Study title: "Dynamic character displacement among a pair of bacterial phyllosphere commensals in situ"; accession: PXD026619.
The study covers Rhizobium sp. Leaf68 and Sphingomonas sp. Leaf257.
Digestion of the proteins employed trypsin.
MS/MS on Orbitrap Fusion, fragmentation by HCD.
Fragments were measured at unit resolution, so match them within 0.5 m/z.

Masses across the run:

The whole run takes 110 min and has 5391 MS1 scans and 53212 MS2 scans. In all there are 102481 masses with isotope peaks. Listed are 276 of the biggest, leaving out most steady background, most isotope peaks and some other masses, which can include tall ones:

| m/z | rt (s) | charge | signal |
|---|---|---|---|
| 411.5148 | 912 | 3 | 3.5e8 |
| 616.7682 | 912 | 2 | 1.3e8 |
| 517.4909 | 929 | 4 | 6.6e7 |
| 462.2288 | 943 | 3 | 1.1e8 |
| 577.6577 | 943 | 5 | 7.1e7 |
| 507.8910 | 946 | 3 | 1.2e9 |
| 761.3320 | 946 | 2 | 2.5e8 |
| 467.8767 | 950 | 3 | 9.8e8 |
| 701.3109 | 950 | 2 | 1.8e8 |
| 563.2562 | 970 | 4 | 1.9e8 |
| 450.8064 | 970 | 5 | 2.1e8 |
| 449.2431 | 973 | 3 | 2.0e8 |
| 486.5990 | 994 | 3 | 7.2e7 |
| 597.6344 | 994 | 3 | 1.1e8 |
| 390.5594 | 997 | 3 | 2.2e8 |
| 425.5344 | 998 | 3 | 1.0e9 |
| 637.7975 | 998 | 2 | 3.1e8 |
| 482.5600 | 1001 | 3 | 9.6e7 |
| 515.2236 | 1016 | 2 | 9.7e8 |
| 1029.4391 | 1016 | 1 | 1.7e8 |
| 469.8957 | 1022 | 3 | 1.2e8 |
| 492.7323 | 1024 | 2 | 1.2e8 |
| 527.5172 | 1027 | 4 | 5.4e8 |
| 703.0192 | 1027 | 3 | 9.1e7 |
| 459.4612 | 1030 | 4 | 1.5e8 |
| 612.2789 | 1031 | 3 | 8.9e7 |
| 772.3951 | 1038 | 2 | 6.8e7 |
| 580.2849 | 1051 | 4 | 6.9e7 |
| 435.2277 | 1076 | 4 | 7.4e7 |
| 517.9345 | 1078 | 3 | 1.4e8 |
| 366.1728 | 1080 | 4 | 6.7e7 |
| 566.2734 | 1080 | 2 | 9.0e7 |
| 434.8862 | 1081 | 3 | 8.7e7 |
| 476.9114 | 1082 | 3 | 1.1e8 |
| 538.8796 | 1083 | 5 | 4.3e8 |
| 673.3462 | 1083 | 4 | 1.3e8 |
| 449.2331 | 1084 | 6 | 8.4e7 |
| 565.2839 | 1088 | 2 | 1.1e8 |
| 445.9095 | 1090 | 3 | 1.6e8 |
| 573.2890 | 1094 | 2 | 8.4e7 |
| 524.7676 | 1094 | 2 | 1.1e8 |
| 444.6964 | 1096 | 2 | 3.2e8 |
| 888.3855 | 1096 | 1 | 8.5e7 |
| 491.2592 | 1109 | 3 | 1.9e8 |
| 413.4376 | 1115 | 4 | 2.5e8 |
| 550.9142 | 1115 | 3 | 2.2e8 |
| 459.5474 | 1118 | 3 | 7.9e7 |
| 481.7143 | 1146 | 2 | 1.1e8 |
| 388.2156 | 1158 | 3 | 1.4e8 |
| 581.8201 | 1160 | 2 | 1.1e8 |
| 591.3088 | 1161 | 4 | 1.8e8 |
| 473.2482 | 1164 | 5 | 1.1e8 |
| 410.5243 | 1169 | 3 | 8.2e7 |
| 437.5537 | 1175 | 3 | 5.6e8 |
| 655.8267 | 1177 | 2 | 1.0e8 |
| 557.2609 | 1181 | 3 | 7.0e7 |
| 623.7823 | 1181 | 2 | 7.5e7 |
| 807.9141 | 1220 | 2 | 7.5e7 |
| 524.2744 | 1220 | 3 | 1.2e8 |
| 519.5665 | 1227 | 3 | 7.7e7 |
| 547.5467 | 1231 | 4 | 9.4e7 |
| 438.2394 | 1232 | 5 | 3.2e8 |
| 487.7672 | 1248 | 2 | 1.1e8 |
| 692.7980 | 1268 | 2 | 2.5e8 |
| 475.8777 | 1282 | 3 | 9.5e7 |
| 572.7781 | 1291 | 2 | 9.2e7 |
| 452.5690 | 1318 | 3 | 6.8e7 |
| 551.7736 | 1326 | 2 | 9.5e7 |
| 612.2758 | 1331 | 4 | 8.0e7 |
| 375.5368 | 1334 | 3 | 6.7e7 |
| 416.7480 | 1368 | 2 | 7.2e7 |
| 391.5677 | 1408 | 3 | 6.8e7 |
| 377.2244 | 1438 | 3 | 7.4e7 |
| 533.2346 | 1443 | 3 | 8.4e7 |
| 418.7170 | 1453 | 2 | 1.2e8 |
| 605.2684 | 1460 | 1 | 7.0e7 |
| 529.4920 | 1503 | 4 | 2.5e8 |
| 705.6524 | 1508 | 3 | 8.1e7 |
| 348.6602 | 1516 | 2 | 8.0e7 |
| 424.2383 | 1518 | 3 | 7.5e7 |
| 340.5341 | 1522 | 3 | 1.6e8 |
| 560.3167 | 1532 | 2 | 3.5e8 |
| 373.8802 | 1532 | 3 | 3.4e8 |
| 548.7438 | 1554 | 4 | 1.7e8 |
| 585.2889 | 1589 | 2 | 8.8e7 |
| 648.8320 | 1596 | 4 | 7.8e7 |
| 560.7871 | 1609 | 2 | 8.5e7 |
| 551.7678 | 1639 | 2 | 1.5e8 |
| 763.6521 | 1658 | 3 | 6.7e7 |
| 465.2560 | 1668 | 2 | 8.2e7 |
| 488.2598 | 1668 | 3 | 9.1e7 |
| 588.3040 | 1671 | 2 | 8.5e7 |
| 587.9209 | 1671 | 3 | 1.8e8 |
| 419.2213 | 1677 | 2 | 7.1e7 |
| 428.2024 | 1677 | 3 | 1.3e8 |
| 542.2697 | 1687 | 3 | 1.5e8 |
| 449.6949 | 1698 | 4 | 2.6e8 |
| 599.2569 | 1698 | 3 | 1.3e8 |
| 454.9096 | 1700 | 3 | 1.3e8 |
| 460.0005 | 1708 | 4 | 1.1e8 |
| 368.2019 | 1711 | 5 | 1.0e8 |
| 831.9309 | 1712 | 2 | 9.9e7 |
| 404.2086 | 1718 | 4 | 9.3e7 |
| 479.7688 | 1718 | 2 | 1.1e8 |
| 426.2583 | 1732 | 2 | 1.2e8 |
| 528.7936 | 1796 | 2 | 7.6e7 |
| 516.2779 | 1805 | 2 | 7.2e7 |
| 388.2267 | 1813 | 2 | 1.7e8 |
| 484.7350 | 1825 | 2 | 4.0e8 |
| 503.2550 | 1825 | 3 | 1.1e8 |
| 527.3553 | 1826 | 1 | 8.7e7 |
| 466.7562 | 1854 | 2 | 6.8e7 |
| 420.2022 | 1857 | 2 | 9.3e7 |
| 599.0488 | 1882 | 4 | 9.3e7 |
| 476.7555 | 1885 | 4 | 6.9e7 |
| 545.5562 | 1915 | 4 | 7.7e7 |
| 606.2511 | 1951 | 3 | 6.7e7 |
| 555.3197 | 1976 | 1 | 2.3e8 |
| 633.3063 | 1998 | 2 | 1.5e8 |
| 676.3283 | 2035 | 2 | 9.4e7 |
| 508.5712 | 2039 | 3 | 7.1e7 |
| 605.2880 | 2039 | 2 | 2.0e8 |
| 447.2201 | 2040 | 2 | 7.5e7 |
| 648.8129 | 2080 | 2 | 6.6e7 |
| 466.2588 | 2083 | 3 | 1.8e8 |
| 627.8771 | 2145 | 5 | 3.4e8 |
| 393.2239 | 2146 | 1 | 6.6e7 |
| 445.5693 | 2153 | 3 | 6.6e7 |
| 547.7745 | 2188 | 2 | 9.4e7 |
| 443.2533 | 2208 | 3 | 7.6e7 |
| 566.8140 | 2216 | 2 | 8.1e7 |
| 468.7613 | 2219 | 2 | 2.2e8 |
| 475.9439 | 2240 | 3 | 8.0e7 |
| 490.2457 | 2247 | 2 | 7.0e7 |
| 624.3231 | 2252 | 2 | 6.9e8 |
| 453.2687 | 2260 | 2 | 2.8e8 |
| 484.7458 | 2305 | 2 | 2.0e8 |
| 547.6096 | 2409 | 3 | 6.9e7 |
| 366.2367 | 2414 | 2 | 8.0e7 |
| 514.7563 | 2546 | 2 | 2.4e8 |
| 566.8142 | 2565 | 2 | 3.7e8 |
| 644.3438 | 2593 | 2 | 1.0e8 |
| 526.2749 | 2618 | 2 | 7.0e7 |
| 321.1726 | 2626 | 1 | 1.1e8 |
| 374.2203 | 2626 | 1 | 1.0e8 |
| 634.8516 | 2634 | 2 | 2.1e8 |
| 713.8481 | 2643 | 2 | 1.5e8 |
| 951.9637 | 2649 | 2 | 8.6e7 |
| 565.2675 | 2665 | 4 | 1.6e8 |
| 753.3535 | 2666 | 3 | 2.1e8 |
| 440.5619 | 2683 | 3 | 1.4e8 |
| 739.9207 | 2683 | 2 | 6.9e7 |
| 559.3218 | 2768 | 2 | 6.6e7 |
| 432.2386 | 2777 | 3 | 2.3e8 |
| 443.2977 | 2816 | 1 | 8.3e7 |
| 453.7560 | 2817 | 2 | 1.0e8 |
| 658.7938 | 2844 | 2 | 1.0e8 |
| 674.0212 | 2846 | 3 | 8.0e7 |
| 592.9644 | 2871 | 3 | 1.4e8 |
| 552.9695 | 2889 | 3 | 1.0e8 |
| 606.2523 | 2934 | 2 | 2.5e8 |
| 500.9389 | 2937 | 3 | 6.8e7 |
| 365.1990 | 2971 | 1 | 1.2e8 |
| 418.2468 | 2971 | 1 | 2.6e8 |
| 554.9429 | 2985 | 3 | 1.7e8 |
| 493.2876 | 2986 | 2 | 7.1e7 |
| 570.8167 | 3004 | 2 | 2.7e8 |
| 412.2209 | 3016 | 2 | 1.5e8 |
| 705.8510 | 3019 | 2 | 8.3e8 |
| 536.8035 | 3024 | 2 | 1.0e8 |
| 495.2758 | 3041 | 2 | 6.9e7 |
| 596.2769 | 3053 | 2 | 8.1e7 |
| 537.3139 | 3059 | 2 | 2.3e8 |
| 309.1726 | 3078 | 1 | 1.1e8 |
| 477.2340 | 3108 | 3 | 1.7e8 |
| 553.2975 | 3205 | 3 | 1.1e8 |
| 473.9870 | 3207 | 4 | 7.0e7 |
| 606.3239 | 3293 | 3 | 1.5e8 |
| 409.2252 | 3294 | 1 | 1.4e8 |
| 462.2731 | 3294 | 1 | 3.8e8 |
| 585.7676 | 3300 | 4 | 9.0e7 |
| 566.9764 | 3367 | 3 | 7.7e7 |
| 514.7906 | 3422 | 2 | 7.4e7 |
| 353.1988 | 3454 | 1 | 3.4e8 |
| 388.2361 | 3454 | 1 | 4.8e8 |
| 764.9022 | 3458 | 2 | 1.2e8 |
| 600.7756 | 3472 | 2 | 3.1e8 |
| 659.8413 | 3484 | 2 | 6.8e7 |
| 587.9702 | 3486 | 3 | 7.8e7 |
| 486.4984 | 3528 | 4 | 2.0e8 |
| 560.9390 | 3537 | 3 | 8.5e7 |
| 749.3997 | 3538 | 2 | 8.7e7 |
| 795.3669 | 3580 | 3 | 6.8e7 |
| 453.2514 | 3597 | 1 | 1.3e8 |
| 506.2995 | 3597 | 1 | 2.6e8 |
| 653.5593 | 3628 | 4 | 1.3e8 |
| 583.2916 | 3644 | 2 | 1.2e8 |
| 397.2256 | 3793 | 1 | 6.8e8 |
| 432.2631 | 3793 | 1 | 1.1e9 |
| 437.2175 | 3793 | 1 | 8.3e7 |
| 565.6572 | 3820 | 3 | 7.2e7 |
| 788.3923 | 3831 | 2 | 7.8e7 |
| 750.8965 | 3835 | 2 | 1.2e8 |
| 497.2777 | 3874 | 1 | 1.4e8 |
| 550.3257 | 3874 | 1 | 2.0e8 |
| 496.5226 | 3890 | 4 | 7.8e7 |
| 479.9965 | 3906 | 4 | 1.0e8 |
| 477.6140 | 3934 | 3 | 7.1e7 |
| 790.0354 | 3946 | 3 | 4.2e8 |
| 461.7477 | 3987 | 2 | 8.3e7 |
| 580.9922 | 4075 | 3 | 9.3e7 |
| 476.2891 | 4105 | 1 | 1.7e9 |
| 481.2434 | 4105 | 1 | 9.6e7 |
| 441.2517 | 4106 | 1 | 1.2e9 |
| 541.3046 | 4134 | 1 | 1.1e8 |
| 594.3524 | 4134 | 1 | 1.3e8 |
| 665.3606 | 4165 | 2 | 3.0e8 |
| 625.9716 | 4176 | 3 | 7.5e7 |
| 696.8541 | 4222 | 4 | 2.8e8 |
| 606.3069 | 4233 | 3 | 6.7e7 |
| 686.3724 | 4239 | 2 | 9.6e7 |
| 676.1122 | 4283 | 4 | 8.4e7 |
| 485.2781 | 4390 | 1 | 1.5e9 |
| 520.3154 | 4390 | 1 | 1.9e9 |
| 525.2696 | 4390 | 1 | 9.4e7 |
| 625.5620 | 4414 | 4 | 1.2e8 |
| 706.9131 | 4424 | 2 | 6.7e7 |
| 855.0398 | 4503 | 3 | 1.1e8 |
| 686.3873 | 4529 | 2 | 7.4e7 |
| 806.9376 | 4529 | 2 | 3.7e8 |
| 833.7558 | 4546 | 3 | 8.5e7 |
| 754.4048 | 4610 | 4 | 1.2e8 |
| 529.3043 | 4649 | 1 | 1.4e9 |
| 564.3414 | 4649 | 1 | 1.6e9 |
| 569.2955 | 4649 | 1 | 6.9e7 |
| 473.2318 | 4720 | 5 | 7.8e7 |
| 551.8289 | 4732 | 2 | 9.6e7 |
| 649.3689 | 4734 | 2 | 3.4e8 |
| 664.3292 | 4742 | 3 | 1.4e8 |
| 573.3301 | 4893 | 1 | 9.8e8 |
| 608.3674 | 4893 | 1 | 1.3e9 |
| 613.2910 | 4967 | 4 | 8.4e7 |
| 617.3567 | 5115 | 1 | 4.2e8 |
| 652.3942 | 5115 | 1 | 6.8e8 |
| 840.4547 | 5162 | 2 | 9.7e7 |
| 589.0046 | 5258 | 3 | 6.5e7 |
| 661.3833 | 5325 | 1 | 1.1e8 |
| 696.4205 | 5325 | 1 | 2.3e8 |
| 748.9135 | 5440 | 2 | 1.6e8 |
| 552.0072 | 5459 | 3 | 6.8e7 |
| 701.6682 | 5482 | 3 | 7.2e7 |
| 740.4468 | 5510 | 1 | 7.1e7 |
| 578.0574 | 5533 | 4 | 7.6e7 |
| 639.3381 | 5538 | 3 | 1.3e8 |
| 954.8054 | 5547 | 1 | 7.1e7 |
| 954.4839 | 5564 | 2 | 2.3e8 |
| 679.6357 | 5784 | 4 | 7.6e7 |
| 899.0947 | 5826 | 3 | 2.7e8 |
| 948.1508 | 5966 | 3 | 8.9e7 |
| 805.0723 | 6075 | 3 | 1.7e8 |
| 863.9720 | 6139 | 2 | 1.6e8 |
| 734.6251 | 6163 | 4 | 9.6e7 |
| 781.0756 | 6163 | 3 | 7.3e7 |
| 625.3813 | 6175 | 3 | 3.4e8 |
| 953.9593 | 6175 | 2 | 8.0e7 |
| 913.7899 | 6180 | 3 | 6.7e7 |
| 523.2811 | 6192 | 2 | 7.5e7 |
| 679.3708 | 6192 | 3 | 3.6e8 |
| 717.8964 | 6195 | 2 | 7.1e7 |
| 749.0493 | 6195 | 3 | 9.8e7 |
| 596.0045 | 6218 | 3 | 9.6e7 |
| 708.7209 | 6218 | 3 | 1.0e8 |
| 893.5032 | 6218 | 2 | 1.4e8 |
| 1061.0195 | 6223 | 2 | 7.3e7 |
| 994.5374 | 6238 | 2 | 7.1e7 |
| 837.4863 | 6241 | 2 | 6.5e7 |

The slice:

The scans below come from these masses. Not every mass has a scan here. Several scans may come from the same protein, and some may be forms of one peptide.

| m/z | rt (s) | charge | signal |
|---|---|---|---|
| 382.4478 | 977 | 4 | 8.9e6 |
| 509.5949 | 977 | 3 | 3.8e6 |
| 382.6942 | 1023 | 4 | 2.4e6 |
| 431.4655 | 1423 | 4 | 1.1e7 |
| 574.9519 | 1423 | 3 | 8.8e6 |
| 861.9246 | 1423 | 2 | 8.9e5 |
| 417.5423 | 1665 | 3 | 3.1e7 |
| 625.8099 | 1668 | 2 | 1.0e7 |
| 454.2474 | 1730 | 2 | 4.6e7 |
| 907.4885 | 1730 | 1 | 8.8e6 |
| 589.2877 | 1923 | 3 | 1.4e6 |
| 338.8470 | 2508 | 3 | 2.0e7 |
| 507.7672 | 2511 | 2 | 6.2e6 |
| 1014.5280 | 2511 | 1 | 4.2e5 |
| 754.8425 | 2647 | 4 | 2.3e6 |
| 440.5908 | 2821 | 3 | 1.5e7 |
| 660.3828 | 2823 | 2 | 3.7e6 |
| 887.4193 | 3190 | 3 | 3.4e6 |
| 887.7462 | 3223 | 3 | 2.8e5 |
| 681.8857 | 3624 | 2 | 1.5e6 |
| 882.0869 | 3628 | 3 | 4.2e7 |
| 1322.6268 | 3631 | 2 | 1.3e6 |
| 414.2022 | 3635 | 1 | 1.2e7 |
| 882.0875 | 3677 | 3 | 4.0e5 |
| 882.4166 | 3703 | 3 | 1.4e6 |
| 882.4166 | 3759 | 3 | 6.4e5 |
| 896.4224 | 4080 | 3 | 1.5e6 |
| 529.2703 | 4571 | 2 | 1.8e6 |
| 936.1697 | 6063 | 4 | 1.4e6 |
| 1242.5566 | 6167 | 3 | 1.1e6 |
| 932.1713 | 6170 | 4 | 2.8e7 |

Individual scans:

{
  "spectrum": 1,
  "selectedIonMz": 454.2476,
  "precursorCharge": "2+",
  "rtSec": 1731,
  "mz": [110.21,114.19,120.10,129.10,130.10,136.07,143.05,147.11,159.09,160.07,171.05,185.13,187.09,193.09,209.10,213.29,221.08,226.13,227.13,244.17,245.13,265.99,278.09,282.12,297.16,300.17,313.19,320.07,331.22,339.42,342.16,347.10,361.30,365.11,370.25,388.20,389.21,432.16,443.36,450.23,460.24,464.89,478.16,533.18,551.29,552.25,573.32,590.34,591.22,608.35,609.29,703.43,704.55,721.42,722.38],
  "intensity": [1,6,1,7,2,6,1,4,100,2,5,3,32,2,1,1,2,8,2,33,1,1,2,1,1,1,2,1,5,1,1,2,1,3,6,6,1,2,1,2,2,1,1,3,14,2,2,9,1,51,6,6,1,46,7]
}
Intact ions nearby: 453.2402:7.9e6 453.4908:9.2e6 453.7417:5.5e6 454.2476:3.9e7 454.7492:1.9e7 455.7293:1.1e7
Fragment ions: 129.10 = y1-H2O, 136.07 = Imm-Y, 147.11 = y1, 159.09 = a2, 187.09 = b2, 226.13 = y2-H2O, 244.17 = y2, 313.19 = y3-H2O, 331.22 = y3, 370.25 = y4-H2O, 388.20 = y4, 389.21 = y4 M+1, 551.29 = y5, 552.25 = y5 M+1, 590.34 = y6-H2O, 591.22 = y6-H2O M+1, 608.35 = y6, 609.29 = y6 M+1, 703.43 = y7-H2O, 704.55 = y7-H2O M+1, 721.42 = y7, 722.38 = y7 M+1
Leading candidate: SVIGYGSPK
Match probability: 0.99
From: Transketolase (tkt, A0ABU5LTT5, Sphingomonas sanguinis)

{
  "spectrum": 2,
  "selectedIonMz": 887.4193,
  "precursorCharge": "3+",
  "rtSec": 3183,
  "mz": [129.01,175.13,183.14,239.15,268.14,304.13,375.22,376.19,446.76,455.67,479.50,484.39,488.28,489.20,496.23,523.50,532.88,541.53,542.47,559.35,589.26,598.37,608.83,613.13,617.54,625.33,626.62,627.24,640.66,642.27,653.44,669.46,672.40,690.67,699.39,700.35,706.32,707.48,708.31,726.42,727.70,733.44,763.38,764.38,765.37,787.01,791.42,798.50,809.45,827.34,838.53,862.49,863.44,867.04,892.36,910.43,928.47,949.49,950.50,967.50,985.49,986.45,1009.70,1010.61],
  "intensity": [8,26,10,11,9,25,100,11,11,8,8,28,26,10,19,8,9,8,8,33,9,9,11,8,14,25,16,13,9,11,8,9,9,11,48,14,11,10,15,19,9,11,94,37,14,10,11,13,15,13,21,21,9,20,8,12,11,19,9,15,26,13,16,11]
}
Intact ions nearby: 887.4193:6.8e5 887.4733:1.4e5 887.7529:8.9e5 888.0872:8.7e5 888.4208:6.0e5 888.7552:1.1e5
Fragment ions: 175.13 = y1, 239.15 = b2, 304.13 = y2, 375.22 = y3, 376.19 = y3 M+1, 488.28 = y4, 489.20 = y4 M+1, 496.23 = b5, 559.35 = y5, 598.37 = b12^2, 625.33 = b6, 669.46 = y13^2, 706.32 = y6, 708.31 = b7-H2O, 726.42 = b7, 733.44 = y15^2, 763.38 = y7, 764.38 = y7 M+1, 827.34 = b8, 838.53 = y17^2, 862.49 = y8, 863.44 = y8 M+1, 867.04 = y18^2, 910.43 = b9-H2O, 928.47 = b9, 949.49 = y9, 950.50 = y9 M+1, 967.50 = b10-H2O, 985.49 = b10, 986.45 = b10 M+1
Leading candidate: HTTGVETTTGPLGAGC(cam)GNSVGM(ox)AIAER
Match probability: 0.99
From: Transketolase (tkt, A0ABU5LTT5, Sphingomonas sanguinis)

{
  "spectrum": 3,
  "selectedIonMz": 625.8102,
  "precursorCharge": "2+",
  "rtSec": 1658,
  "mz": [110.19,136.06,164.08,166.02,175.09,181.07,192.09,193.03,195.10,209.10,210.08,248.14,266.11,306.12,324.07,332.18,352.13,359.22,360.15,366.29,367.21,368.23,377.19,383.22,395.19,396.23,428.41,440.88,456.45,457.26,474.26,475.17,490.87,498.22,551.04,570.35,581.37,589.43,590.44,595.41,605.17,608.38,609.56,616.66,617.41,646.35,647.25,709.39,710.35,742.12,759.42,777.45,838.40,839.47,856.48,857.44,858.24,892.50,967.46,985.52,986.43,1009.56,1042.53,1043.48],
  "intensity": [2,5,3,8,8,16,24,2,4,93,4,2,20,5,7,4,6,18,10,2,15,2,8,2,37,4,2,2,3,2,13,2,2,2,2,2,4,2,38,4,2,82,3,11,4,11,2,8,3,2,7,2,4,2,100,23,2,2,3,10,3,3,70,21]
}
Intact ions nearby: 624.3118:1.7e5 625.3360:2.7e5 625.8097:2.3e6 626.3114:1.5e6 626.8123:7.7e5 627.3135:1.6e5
Fragment ions: 110.19 = Imm-H, 175.09 = y1, 181.07 = a2, 192.09 = b2-NH3, 209.10 = b2, 248.14 = b3-H2O, 266.11 = b3, 359.22 = y3, 367.21 = a4, 377.19 = b4-H2O, 395.19 = b4, 396.23 = b4 M+1, 474.26 = y4 or b5-H2O, 590.44 = y11^2, 616.66 = p-H2O^2, 646.35 = y6, 647.25 = y6 M+1, 838.40 = y8-H2O, 856.48 = y8, 857.44 = y8 M+1, 892.50 = b9, 967.46 = y9-H2O, 985.52 = y9, 986.43 = y9 M+1, 1042.53 = y10, 1043.48 = y10 M+1
Leading candidate: AHGEPLGDDAIR
Match probability: 0.99
From: Transketolase (tkt, A0ABU5LTT5, Sphingomonas sanguinis)

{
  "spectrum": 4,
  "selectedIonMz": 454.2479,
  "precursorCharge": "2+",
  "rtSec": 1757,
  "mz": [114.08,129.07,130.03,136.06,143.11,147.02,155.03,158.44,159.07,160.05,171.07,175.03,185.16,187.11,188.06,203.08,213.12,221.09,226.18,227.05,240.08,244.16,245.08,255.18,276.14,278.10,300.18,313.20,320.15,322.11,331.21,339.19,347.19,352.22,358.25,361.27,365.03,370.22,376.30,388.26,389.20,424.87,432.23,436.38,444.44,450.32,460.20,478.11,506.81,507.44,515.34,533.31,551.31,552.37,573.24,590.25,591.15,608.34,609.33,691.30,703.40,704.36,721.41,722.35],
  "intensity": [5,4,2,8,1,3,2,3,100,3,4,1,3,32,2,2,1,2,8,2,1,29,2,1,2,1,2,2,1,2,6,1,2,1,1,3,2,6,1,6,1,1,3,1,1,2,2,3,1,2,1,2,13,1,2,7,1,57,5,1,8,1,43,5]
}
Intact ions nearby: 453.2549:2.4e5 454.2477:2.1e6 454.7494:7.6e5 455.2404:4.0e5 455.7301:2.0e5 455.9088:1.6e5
Same precursor as scan 1 and at about the same time. The peaks in common include that scan's b2, y1, y2, y3, y4, y5, y6 and y7.
Fragment ions: 129.07 = y1-H2O, 136.06 = Imm-Y, 147.02 = y1, 159.07 = a2, 187.11 = b2, 226.18 = y2-H2O, 244.16 = y2, 276.14 = y5^2, 331.21 = y3, 361.27 = y7^2, 370.22 = y4-H2O, 388.26 = y4, 389.20 = y4 M+1, 551.31 = y5, 552.37 = y5 M+1, 590.25 = y6-H2O, 591.15 = y6-H2O M+1, 608.34 = y6, 609.33 = y6 M+1, 703.40 = y7-H2O, 721.41 = y7, 722.35 = y7 M+1
Leading candidate: SVIGYGSPK
Match probability: 0.99
From: Transketolase (tkt, A0ABU5LTT5, Sphingomonas sanguinis)

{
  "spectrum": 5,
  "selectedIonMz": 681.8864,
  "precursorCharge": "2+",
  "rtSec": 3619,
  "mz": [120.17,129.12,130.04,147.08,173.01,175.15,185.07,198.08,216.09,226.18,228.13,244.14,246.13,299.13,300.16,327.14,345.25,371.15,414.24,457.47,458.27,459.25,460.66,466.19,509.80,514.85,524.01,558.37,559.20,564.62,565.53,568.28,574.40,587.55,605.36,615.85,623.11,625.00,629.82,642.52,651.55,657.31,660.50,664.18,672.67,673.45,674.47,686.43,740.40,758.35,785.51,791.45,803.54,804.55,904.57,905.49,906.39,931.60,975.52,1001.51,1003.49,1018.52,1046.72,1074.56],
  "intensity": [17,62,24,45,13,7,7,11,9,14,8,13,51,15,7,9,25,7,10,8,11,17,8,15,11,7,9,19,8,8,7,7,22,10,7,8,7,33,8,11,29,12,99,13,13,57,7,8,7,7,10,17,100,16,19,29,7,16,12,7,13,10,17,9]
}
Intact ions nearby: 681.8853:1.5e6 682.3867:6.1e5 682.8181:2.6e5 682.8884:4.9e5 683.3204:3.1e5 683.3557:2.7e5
Fragment ions: 120.17 = Imm-F, 129.12 = y1-H2O, 147.08 = y1, 198.08 = b2-H2O, 216.09 = b2, 228.13 = y2-H2O, 246.13 = y2, 299.13 = b3-H2O, 345.25 = y3, 414.24 = b4-H2O, 457.47 = y8-H2O^2, 458.27 = y4, 509.80 = b9^2, 514.85 = y9-H2O^2, 524.01 = y9^2, 574.40 = y10^2, 605.36 = y5, 625.00 = y11^2, 657.31 = b6, 740.40 = b7-H2O, 758.35 = b7, 785.51 = y7-H2O, 803.54 = y7, 804.55 = y7 M+1, 905.49 = b8, 906.39 = b8 M+1, 931.60 = y8, 1001.51 = b9-NH3, 1018.52 = b9, 1046.72 = y9
Leading candidate: (carb)-ATTDKPTFIVVK
Match probability: 0.85
From: Transketolase (tkt, A0ABU5LTT5, Sphingomonas sanguinis)

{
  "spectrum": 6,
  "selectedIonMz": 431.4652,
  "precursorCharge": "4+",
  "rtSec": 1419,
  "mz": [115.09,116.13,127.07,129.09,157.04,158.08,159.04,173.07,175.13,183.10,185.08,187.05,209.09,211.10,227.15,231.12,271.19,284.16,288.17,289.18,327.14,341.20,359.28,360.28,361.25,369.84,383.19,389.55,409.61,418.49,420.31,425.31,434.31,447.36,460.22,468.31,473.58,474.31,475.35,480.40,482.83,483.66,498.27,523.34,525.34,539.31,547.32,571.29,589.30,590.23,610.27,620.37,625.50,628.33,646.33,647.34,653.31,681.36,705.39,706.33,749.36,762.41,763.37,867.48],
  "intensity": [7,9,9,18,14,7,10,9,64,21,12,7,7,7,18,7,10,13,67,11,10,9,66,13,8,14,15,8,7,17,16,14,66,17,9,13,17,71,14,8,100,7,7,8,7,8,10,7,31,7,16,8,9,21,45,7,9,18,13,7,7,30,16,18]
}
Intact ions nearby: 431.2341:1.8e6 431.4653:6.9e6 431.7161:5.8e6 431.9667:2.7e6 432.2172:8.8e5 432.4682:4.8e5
Relative to scan 3, this peptide measures about 472.23 Da heavier. Recurring here: that scan's y1, y3 and y6. Moved by the same mass: scan 3's b2 to 681.36 (b7 here), b4 to 867.48 (b9 here).
Fragment ions: 129.09 = b2, 175.13 = y1, 271.19 = y2-NH3, 288.17 = y2, 327.14 = b4-H2O, 341.20 = b7^2 or y3-H2O, 359.28 = y3, 360.28 = y3 M+1, 369.84 = b8^2, 425.31 = b9-H2O^2, 434.31 = b9^2, 474.31 = y4, 475.35 = y4 M+1, 482.83 = b10^2, 539.31 = b11^2, 571.29 = y5-H2O, 589.30 = y5, 625.50 = b13^2, 628.33 = y6-H2O, 646.33 = y6, 647.34 = y6 M+1, 653.31 = a7, 681.36 = b7, 867.48 = b9
Leading candidate: AGSEKAHGEPLGDDAIR
Match probability: 0.99
From: Transketolase (tkt, A0ABU5LTT5, Sphingomonas sanguinis)

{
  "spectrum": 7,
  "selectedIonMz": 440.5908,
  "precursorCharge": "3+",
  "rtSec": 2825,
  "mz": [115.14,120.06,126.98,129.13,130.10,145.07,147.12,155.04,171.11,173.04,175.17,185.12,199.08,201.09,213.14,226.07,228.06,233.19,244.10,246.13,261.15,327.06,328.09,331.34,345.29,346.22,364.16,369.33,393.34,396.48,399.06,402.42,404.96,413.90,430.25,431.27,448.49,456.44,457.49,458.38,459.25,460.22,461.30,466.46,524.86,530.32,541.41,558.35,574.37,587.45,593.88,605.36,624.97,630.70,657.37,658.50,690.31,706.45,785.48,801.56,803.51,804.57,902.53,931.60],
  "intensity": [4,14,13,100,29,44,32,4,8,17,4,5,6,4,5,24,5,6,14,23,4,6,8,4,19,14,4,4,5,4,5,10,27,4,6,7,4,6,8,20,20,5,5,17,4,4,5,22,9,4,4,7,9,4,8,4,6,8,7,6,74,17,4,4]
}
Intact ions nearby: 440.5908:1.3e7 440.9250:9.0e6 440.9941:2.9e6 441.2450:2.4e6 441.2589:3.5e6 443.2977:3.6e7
Compared with scan 5, the neutral mass is about 43.01 Da lighter. Recurring here: that scan's y1, y3, y4, y5, y7, y8, y10^2 and y11^2. Shifted by that mass: that scan's b2 to 173.04.
Fragment ions: 120.06 = Imm-F, 129.13 = y1-H2O, 145.07 = a2, 147.12 = y1, 155.04 = b2-H2O, 173.04 = b2, 246.13 = y2 or a3, 345.29 = y3, 402.42 = y7^2, 457.49 = y8-H2O^2, 458.38 = y4, 466.46 = y8^2, 574.37 = y10^2, 605.36 = y5, 624.97 = y11^2, 706.45 = y6, 785.48 = y7-H2O, 803.51 = y7, 804.57 = y7 M+1, 931.60 = y8
Leading candidate: ATTDKPTFIVVK
Match probability: 0.99
From: Transketolase (tkt, A0ABU5LTT5, Sphingomonas sanguinis)

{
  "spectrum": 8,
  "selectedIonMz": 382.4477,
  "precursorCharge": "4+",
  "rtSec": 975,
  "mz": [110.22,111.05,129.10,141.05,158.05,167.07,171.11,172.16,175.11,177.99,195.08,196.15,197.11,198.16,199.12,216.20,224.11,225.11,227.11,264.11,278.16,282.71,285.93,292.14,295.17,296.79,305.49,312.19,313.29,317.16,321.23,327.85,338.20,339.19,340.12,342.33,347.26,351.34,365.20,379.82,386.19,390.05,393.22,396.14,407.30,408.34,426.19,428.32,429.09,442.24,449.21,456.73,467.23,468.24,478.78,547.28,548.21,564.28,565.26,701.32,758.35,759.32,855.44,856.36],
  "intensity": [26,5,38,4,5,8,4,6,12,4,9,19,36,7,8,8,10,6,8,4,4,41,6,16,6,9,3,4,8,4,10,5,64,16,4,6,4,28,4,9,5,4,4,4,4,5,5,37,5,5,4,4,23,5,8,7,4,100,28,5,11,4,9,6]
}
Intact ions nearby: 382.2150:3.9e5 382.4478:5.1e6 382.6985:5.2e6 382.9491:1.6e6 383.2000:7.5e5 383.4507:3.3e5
Fragment ions: 110.22 = Imm-H, 175.11 = y1, 224.11 = b2-H2O, 282.71 = y4^2, 321.23 = y2-NH3, 338.20 = y2, 351.34 = y5^2, 379.82 = y6^2, 426.19 = b4-NH3, 428.32 = y7^2, 449.21 = y3-H2O, 467.23 = y3, 468.24 = y3 M+1, 478.78 = y8^2, 547.28 = y4-NH3, 564.28 = y4, 565.26 = y4 M+1, 701.32 = y5, 758.35 = y6, 759.32 = y6 M+1, 855.44 = y7, 856.36 = y7 M+1
Leading candidate: QLNSKTPGHPEYR
Match probability: 0.99
From: Transketolase (tkt, A0ABU5LTT5, Sphingomonas sanguinis)

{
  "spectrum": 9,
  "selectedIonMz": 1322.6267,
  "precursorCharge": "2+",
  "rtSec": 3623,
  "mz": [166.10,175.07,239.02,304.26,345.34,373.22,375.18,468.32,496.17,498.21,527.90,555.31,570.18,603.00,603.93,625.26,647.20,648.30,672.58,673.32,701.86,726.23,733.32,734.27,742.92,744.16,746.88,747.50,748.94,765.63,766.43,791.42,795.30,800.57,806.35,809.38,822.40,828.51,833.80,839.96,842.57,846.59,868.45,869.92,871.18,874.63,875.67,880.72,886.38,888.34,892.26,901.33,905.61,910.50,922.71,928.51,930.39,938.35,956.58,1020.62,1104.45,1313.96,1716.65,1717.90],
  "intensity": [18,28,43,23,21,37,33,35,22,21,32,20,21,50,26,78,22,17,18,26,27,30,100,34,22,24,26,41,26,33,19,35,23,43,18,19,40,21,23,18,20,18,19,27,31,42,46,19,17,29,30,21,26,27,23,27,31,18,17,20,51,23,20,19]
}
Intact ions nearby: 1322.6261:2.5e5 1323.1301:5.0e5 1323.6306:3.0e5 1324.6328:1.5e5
Relative to scan 2, the neutral mass is about 16.00 Da lighter. Shared peaks include that scan's b2, b5, b6, b7, b9, y1, y2 and y3. Shifted by that mass: scan 2's y7 to 747.50, y8 to 846.59.
Fragment ions: 175.07 = y1, 239.02 = b2, 304.26 = y2, 375.18 = y3, 496.17 = b5, 625.26 = b6, 673.32 = y6-NH3, 726.23 = b7, 747.50 = y7, 809.38 = b8-H2O, 828.51 = y8-H2O, 846.59 = y8, 910.50 = b9-H2O, 928.51 = b9, 1104.45 = y11, 1716.65 = y18
Leading candidate: HTTGVETTTGPLGAGC(cam)GNSVGMAIAER
Match probability: 0.90
From: Transketolase (tkt, A0ABU5LTT5, Sphingomonas sanguinis)

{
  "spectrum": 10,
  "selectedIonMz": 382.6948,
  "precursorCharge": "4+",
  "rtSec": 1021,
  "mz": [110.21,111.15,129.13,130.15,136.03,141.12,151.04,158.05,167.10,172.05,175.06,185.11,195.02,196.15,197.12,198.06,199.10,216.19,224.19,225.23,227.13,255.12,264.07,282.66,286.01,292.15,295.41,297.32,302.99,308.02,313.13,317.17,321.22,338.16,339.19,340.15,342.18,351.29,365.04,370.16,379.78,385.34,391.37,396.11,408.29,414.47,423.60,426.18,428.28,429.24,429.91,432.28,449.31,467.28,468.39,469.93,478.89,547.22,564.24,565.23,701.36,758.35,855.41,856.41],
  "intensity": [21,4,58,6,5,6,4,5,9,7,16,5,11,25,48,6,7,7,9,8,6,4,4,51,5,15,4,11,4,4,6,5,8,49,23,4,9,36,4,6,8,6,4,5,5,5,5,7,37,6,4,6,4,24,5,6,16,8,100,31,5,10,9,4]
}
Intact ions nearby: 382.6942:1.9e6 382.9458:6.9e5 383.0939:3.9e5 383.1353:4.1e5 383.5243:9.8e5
Fragment ions: 110.21 = Imm-H, 136.03 = Imm-Y, 158.05 = y1-NH3, 175.06 = y1, 224.19 = b2-H2O, 282.66 = y4^2, 321.22 = y2-NH3, 338.16 = y2, 351.29 = y5^2, 379.78 = y6^2, 426.18 = b4-H2O, 428.28 = y7^2, 467.28 = y3, 468.39 = y3 M+1, 478.89 = y8^2, 547.22 = y4-NH3, 564.24 = y4, 565.23 = y4 M+1, 701.36 = y5, 758.35 = y6, 855.41 = y7, 856.41 = y7 M+1
Leading candidate: QLDSKTPGHPEYR
Match probability: 0.99
From: Transketolase (tkt, A0ABU5LTT5, Sphingomonas sanguinis) (or a close relative)

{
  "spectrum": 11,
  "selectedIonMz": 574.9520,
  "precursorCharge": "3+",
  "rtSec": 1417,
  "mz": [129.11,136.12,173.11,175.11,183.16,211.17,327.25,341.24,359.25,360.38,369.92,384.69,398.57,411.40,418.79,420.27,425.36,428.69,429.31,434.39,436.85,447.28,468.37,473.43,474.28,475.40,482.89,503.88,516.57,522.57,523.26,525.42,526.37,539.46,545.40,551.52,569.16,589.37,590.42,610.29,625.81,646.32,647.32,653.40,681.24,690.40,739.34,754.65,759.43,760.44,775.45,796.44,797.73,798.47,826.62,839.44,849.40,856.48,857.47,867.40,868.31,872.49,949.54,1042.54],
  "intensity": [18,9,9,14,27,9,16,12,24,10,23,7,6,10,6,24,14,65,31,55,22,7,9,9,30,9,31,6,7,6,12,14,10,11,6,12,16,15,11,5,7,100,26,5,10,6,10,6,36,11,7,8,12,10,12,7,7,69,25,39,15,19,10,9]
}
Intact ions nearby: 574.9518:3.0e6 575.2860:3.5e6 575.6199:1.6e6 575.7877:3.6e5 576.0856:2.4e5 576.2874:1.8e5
Same neutral mass as scan 6, in a different charge state and at about the same time. Shared peaks include that scan's b9^2, b10^2, b11^2, y1, y3, y4, y5 and y6.
Fragment ions: 129.11 = b2, 175.11 = y1, 327.25 = b4-H2O, 341.24 = y3-H2O or b7^2, 359.25 = y3, 369.92 = b8^2, 425.36 = b9-H2O^2, 428.69 = y8^2, 434.39 = b9^2, 474.28 = y4, 475.40 = y4 M+1, 482.89 = b10^2, 539.46 = b11^2, 551.52 = y16^3, 569.16 = p-H2O^3, 589.37 = y5, 646.32 = y6, 647.32 = y6 M+1, 653.40 = a7, 754.65 = y14^2, 759.43 = y7, 760.44 = y7 M+1, 826.62 = y16^2, 849.40 = b9-H2O, 856.48 = y8, 857.47 = y8 M+1, 867.40 = b9, 868.31 = b9 M+1, 1042.54 = y10
Leading candidate: AGSEKAHGEPLGDDAIR
Match probability: 0.99
From: Transketolase (tkt, A0ABU5LTT5, Sphingomonas sanguinis)

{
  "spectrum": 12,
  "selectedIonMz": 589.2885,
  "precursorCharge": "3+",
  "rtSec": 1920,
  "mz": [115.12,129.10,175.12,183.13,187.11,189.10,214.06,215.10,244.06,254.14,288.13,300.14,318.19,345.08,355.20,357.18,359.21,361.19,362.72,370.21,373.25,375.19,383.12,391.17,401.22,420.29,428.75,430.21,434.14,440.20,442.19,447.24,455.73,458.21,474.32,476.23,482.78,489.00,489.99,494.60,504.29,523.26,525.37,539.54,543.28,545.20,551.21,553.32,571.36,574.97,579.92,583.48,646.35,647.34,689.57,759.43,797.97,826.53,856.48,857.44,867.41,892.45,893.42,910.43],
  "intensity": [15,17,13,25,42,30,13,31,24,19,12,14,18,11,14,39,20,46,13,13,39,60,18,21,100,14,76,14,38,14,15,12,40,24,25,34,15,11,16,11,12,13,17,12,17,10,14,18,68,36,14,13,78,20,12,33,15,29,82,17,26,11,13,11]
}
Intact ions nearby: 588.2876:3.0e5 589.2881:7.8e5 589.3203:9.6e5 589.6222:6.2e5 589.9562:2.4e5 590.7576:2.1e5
Against scan 11, the neutral mass is about 43.01 Da heavier. The peaks in common include scan 11's y1, y3, y4, y6, y7, y8, y8^2 and y16^2. Shifted by that mass, divided by the ion's charge: that scan's b8^2 to 391.17, b9 to 910.43, b9^2 to 455.73, b10^2 to 504.29.
Fragment ions: 115.12 = b1, 175.12 = y1, 288.13 = y2, 359.21 = y3, 362.72 = b7^2, 370.21 = b4-H2O, 391.17 = b8^2, 428.75 = y8^2, 455.73 = b9^2, 474.32 = y4, 504.29 = b10^2, 583.48 = p-H2O^3, 646.35 = y6, 647.34 = y6 M+1, 759.43 = y7, 797.97 = y15^2, 826.53 = y16^2, 856.48 = y8, 857.44 = y8 M+1, 910.43 = b9
Leading candidate: (carb)-AGSEKAHGEPLGDDAIR
Match probability: 0.75
From: Transketolase (tkt, A0ABU5LTT5, Sphingomonas sanguinis), if the peptide is right

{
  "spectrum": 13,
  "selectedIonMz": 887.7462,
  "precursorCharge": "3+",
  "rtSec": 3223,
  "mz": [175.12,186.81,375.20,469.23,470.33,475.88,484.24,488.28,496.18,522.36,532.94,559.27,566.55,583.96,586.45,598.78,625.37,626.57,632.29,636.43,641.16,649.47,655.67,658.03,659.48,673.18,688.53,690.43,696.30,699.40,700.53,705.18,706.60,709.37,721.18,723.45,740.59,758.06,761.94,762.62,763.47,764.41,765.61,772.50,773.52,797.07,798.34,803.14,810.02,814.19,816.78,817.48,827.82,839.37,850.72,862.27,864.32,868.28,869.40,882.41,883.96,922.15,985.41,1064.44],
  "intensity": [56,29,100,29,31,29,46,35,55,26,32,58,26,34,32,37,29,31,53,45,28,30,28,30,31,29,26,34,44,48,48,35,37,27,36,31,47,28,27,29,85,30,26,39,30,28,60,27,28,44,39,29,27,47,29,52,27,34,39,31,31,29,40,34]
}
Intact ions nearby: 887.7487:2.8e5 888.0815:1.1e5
Compared with scan 2, the neutral mass is about 0.98 Da heavier. Recurring here: scan 2's b5, b6, b10, y1, y3, y4, y5 and y7.
Fragment ions: 175.12 = y1, 375.20 = y3, 488.28 = y4, 496.18 = b5, 559.27 = y5, 625.37 = b6, 705.18 = y14^2, 761.94 = b16-H2O^2, 763.47 = y7, 764.41 = y7 M+1, 839.37 = y17^2, 985.41 = b10, 1064.44 = y10
Leading candidate: HTTGVETTTGPLGAGC(cam)GN(deam)SVGM(ox)AIAER
Match probability: 0.90
From: Transketolase (tkt, A0ABU5LTT5, Sphingomonas sanguinis)

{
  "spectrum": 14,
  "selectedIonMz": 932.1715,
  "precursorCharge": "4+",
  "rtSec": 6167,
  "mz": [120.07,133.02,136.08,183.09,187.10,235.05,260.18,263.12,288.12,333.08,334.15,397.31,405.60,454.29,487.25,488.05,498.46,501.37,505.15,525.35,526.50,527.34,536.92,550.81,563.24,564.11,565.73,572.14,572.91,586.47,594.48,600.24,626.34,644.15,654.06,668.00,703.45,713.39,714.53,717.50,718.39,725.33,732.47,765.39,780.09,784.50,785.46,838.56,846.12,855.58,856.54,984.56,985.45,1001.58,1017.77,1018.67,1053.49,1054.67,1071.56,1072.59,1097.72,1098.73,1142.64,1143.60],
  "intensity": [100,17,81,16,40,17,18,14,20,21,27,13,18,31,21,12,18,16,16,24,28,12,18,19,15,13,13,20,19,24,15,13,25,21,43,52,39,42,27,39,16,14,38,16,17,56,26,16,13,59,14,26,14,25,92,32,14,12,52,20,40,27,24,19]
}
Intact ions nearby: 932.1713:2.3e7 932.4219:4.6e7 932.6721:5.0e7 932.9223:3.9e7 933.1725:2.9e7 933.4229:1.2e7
Fragment ions: -
Leading candidate: unknown

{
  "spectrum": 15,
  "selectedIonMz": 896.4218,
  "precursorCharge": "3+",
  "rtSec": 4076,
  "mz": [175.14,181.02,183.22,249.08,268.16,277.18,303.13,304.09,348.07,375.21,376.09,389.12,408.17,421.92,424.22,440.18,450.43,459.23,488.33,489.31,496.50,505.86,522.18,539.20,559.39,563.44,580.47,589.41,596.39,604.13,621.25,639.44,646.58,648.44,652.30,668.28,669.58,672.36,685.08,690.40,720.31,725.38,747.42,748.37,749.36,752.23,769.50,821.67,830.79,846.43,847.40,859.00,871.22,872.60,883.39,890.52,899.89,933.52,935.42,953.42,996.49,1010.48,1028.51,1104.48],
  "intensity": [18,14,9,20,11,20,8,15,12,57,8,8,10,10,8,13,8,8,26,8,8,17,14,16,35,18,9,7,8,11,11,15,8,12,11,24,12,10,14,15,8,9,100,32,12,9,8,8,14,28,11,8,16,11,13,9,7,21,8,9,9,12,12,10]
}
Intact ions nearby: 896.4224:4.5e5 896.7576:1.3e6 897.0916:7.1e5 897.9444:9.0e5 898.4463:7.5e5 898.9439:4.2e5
Relative to scan 9, the neutral mass is about 43.00 Da heavier. Shared peaks include that scan's y1, y2, y3, y7, y8 and y11. Moved by the same mass: that scan's b5 to 539.20, b6 to 668.28, b7 to 769.50.
Fragment ions: 175.14 = y1, 181.02 = b1, 304.09 = y2, 375.21 = y3, 376.09 = y3 M+1, 440.18 = b4, 488.33 = y4, 489.31 = y4 M+1, 539.20 = b5, 559.39 = y5, 563.44 = b11^2, 639.44 = b13-H2O^2, 648.44 = b13^2, 668.28 = b6, 672.36 = y6-H2O, 690.40 = y6, 725.38 = y15^2, 747.42 = y7, 748.37 = y7 M+1, 769.50 = b7, 846.43 = y8, 847.40 = y8 M+1, 859.00 = y18^2, 890.52 = p-H2O^3, 933.52 = y9, 953.42 = b9-H2O, 1010.48 = y21^2 or b10-H2O, 1028.51 = b10, 1104.48 = y11
Leading candidate: (carb)-HTTGVETTTGPLGAGC(cam)GNSVGMAIAER
Match probability: 0.85
From: Transketolase (tkt, A0ABU5LTT5, Sphingomonas sanguinis)

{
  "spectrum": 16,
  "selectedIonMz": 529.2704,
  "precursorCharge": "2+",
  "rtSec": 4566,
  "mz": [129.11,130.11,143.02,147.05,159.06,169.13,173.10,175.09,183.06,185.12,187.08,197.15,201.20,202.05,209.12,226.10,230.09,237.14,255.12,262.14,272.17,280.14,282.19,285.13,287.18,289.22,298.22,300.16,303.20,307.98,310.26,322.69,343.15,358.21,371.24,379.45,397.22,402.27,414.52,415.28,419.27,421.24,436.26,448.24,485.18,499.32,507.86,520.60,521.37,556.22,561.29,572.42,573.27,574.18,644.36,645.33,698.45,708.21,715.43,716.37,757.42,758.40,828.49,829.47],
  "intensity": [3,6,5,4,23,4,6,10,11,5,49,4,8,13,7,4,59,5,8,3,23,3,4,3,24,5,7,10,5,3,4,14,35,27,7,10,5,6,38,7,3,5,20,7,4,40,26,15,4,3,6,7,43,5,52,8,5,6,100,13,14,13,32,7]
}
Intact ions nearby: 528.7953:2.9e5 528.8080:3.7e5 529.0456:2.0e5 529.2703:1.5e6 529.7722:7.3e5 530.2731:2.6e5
Fragment ions: 159.06 = Imm-W, 175.09 = y1, 202.05 = a1, 230.09 = b1, 272.17 = y2-NH3, 287.18 = y4^2, 289.22 = y2, 322.69 = y5^2, 343.15 = b2, 358.21 = y6^2, 419.27 = y3-NH3, 436.26 = y3, 485.18 = b4, 520.60 = p-H2O^2, 573.27 = y4, 574.18 = y4 M+1, 644.36 = y5, 645.33 = y5 M+1, 698.45 = y6-NH3, 715.43 = y6, 716.37 = y6 M+1, 828.49 = y7, 829.47 = y7 M+1
Leading candidate: (carb)-WLAAHFNR
Match probability: 0.90
From: Transketolase (tkt, A0ABU5LTT5, Sphingomonas sanguinis)

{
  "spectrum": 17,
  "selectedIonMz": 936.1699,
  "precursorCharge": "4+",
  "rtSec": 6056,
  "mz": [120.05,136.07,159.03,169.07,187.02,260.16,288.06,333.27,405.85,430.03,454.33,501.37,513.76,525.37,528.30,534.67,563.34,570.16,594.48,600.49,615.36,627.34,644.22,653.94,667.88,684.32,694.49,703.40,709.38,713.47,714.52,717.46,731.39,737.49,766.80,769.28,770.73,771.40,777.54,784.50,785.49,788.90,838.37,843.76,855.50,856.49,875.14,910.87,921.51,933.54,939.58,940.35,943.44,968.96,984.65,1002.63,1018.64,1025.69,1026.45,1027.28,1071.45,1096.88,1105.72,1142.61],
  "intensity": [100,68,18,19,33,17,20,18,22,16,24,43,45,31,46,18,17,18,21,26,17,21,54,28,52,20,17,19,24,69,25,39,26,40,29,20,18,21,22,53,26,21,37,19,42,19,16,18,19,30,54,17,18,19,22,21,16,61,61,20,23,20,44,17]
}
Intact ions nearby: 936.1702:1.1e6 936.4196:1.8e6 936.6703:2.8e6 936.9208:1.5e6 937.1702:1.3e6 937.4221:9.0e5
Fragment ions: -
Leading candidate: unassigned

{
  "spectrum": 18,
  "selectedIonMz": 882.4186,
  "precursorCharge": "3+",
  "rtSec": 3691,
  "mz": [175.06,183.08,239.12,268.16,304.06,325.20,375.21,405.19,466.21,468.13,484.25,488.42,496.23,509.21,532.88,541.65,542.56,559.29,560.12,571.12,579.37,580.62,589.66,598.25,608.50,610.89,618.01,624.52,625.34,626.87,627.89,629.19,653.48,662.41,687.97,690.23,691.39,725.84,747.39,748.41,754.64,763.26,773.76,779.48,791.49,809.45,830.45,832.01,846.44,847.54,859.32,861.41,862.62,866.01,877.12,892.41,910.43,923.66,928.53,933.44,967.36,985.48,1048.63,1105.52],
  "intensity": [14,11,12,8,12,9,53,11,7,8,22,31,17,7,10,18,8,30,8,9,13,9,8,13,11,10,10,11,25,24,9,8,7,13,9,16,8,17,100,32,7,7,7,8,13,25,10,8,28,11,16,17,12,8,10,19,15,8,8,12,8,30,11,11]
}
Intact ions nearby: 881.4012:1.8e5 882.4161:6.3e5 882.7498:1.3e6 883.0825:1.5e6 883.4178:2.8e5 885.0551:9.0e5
Compared with scan 9, the neutral mass is about 1.00 Da heavier. Shared peaks include scan 9's b5, b6, b9, y1, y2, y3, y7 and y8.
Fragment ions: 175.06 = y1, 239.12 = b2, 304.06 = y2, 375.21 = y3, 488.42 = y4, 496.23 = b5, 559.29 = y5, 560.12 = y5 M+1, 598.25 = b12^2, 618.01 = b13-H2O^2, 625.34 = b6, 626.87 = b13^2, 690.23 = y6, 691.39 = y6 M+1, 725.84 = y15^2, 747.39 = y7, 748.41 = y7 M+1, 809.45 = b8-H2O, 846.44 = y8, 847.54 = y8 M+1, 859.32 = y18^2, 928.53 = b9, 933.44 = y9, 967.36 = b10-H2O, 985.48 = b10, 1048.63 = y10, 1105.52 = y11
Leading candidate: HTTGVETTTGPLGAGC(cam)GN(deam)SVGMAIAER
Match probability: 0.95
From: Transketolase (tkt, A0ABU5LTT5, Sphingomonas sanguinis)

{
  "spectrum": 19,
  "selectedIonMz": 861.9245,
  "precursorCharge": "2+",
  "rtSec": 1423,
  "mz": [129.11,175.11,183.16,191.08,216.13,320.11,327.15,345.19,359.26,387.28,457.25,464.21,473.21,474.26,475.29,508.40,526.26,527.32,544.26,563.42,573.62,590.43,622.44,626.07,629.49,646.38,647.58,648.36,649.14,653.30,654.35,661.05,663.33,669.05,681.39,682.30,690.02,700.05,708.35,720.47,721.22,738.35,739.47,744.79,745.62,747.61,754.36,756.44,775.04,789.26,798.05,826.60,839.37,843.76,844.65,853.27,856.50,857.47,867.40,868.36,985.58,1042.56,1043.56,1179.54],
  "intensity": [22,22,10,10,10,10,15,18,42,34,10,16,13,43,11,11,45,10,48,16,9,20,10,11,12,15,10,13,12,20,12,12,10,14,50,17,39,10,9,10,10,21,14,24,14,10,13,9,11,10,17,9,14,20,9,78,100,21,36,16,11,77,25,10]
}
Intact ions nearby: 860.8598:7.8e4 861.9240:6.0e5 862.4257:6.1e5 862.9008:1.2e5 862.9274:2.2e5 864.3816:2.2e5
Same neutral mass as scan 11, in a different charge state and at about the same time. Shared peaks include scan 11's y1, y3, y4, y6, y8, y10, y14^2 and y16^2.
Fragment ions: 129.11 = b2, 175.11 = y1, 216.13 = b3, 327.15 = b4-H2O, 345.19 = b4, 359.26 = y3, 457.25 = y4-NH3, 473.21 = b5, 474.26 = y4, 475.29 = y4 M+1, 526.26 = b6-H2O, 544.26 = b6, 590.43 = y11^2, 626.07 = y12^2, 646.38 = y6, 653.30 = a7, 663.33 = b7-H2O, 681.39 = b7, 682.30 = b7 M+1, 690.02 = y13^2, 738.35 = b8, 754.36 = y14^2, 775.04 = b16^2, 798.05 = y15^2, 826.60 = y16^2, 839.37 = a9 or y8-NH3, 853.27 = p-H2O^2, 856.50 = y8, 857.47 = y8 M+1, 867.40 = b9, 868.36 = b9 M+1, 985.58 = y9, 1042.56 = y10, 1043.56 = y10 M+1, 1179.54 = y11
Leading candidate: AGSEKAHGEPLGDDAIR
Match probability: 0.99
From: Transketolase (tkt, A0ABU5LTT5, Sphingomonas sanguinis)

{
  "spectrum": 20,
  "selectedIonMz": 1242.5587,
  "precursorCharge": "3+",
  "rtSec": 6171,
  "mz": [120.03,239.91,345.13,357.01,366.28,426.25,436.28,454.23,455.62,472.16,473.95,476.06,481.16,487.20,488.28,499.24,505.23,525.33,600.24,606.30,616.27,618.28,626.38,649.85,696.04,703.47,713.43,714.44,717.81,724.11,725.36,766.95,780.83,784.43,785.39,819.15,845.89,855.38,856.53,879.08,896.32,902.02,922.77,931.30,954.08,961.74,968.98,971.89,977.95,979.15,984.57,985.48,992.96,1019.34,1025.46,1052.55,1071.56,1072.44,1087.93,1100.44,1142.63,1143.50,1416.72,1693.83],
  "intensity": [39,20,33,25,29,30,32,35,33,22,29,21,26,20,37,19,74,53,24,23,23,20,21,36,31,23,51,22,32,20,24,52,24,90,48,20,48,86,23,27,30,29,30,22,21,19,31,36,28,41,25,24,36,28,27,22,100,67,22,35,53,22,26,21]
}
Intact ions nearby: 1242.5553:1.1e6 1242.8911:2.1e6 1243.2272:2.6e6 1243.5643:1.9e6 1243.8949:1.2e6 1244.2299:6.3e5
Fragment ions: -
Leading candidate: unassigned

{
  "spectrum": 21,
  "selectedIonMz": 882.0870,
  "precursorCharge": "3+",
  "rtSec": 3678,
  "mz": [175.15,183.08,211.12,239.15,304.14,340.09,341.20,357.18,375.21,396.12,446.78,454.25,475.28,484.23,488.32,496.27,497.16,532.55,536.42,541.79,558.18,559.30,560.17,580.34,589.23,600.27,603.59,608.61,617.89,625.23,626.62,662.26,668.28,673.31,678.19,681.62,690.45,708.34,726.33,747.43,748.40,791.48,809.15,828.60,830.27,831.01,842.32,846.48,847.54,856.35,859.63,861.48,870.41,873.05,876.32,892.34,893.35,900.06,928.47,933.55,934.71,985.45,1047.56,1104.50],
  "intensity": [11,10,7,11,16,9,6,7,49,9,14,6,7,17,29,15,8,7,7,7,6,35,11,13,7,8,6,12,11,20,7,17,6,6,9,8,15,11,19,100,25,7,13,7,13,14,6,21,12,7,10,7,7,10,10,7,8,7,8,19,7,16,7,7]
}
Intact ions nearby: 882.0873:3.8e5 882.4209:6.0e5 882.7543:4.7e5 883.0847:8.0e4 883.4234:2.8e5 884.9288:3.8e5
The same neutral mass as scan 9, in a different charge state. The peaks in common include scan 9's b7, b9, y1, y2, y3, y7, y8 and y11.
Fragment ions: 175.15 = y1, 211.12 = a2, 239.15 = b2, 304.14 = y2, 340.09 = b3, 357.18 = y3-H2O, 375.21 = y3, 488.32 = y4, 496.27 = b5, 541.79 = b11^2, 559.30 = y5, 560.17 = y5 M+1, 617.89 = b13-H2O^2, 625.23 = b6, 662.26 = b14^2, 673.31 = y6-NH3, 690.45 = y6, 708.34 = b7-H2O, 726.33 = b7, 747.43 = y7, 748.40 = y7 M+1, 846.48 = y8, 847.54 = y8 M+1, 856.35 = b18^2, 876.32 = p-H2O^3, 900.06 = b19^2, 928.47 = b9, 933.55 = y9, 934.71 = y9 M+1, 985.45 = b10, 1047.56 = y10, 1104.50 = y11
Leading candidate: HTTGVETTTGPLGAGC(cam)GNSVGMAIAER
Match probability: 0.99
From: Transketolase (tkt, A0ABU5LTT5, Sphingomonas sanguinis)

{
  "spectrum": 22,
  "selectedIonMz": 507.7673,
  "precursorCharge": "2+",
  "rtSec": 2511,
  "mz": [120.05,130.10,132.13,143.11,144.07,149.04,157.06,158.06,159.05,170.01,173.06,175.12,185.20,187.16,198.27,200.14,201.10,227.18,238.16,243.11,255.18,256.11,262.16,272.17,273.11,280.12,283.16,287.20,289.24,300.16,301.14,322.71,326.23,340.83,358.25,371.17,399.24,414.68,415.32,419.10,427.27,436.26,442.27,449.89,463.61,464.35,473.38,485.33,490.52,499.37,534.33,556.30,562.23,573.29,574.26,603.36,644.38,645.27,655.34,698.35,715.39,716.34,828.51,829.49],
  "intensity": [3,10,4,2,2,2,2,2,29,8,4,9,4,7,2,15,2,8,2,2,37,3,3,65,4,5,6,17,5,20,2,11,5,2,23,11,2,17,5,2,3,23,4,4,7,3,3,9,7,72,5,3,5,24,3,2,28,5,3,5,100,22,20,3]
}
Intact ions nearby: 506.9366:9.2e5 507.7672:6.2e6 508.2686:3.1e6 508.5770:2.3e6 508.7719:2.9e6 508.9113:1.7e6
Compared with scan 16, this peptide measures about 43.01 Da lighter. Shared peaks include that scan's y3, y4, y4^2, y5, y5^2, y6, y6^2 and y7. Moved by the same mass: scan 16's b2 to 300.16, b4 to 442.27.
Fragment ions: 120.05 = Imm-F, 157.06 = y1-H2O, 158.06 = y1-NH3, 175.12 = y1, 272.17 = a2, 287.20 = y4^2, 289.24 = y2, 300.16 = b2, 322.71 = y5^2, 358.25 = y6^2, 371.17 = b3, 414.68 = y7^2, 436.26 = y3, 442.27 = b4, 556.30 = y4-NH3, 573.29 = y4, 574.26 = y4 M+1, 644.38 = y5, 645.27 = y5 M+1, 715.39 = y6, 716.34 = y6 M+1, 828.51 = y7, 829.49 = y7 M+1
Leading candidate: WLAAHFNR
Match probability: 0.99
From: Transketolase (tkt, A0ABU5LTT5, Sphingomonas sanguinis)

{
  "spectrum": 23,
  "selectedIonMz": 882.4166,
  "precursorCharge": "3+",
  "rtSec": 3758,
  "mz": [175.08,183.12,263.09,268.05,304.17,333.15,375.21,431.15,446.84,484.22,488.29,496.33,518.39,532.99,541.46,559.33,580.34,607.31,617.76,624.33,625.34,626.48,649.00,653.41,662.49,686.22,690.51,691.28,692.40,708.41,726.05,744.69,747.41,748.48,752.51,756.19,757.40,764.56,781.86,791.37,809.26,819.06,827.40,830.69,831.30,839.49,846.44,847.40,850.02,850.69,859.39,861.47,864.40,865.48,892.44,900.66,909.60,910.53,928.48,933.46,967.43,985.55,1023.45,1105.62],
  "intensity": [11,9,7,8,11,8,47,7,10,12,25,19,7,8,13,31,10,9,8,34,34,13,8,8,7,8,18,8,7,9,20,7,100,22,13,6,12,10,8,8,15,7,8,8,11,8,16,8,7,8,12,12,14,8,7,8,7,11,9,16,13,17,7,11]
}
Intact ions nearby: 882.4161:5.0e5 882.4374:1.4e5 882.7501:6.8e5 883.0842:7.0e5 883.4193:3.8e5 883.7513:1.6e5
The same precursor as scan 18. The peaks in common include scan 18's y5, y6, y7, y8, y9, y11, y15^2 and y18^2.
Fragment ions: 175.08 = y1, 304.17 = y2, 375.21 = y3, 488.29 = y4, 496.33 = b5, 559.33 = y5, 607.31 = b6-H2O, 625.34 = b6, 626.48 = b6 M+1, 662.49 = b14^2, 690.51 = y6, 708.41 = b7-H2O, 726.05 = y15^2, 747.41 = y7, 748.48 = y7 M+1, 827.40 = b8, 831.30 = y17^2, 846.44 = y8, 847.40 = y8 M+1, 859.39 = y18^2, 900.66 = b19^2, 928.48 = b9, 933.46 = y9, 967.43 = b10-H2O, 985.55 = b10, 1105.62 = y11
Leading candidate: HTTGVETTTGPLGAGC(cam)GN(deam)SVGMAIAER
Match probability: 0.95
From: Transketolase (tkt, A0ABU5LTT5, Sphingomonas sanguinis)

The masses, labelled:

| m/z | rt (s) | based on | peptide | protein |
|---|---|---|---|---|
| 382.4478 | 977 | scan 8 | QLNSKTPGHPEYR | tkt |
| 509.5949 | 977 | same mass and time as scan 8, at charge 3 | QLNSKTPGHPEYR | tkt |
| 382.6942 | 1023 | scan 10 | QLDSKTPGHPEYR | tkt (or a close relative) |
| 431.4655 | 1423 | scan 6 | AGSEKAHGEPLGDDAIR | tkt |
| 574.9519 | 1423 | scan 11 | AGSEKAHGEPLGDDAIR | tkt |
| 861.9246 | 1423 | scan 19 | AGSEKAHGEPLGDDAIR | tkt |
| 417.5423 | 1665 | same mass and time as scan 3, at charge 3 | AHGEPLGDDAIR | tkt |
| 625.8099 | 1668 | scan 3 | AHGEPLGDDAIR | tkt |
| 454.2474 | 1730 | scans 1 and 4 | SVIGYGSPK | tkt |
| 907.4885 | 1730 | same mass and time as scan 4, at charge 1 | SVIGYGSPK | tkt |
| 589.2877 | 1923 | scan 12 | (carb)-AGSEKAHGEPLGDDAIR (uncertain) | tkt, if the peptide is right |
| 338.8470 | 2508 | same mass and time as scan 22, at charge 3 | WLAAHFNR | tkt |
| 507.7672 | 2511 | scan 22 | WLAAHFNR | tkt |
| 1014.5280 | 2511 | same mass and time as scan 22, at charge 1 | WLAAHFNR | tkt |
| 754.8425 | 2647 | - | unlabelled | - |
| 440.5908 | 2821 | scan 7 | ATTDKPTFIVVK | tkt |
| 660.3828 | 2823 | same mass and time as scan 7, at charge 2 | ATTDKPTFIVVK | tkt |
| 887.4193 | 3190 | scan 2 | HTTGVETTTGPLGAGC(cam)GNSVGM(ox)AIAER | tkt |
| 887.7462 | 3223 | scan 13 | HTTGVETTTGPLGAGC(cam)GN(deam)SVGM(ox)AIAER | tkt |
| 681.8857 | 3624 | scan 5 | (carb)-ATTDKPTFIVVK | tkt |
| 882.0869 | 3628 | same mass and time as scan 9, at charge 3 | HTTGVETTTGPLGAGC(cam)GNSVGMAIAER | tkt |
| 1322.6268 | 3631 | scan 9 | HTTGVETTTGPLGAGC(cam)GNSVGMAIAER | tkt |
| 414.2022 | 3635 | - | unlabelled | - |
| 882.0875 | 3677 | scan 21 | HTTGVETTTGPLGAGC(cam)GNSVGMAIAER | tkt |
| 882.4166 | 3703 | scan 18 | HTTGVETTTGPLGAGC(cam)GN(deam)SVGMAIAER | tkt |
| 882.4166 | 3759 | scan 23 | HTTGVETTTGPLGAGC(cam)GN(deam)SVGMAIAER | tkt |
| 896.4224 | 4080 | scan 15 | (carb)-HTTGVETTTGPLGAGC(cam)GNSVGMAIAER | tkt |
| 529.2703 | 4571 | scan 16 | (carb)-WLAAHFNR | tkt |
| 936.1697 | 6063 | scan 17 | unlabelled | - |
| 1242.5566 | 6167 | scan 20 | unlabelled | - |
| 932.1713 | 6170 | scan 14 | unlabelled | - |

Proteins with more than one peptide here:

- Scans 1, 2, 3, 4, 5, 6, 7, 8, 9, 10, 11, 13, 15, 16, 18, 19, 21, 22 and 23: 8 peptides of Transketolase (tkt, A0ABU5LTT5, Sphingomonas sanguinis). These scans cover residues 122-169 and 263-300 of its 695 residues. 1 of the peptides could also come from a close relative. Scan 12 may belong here too.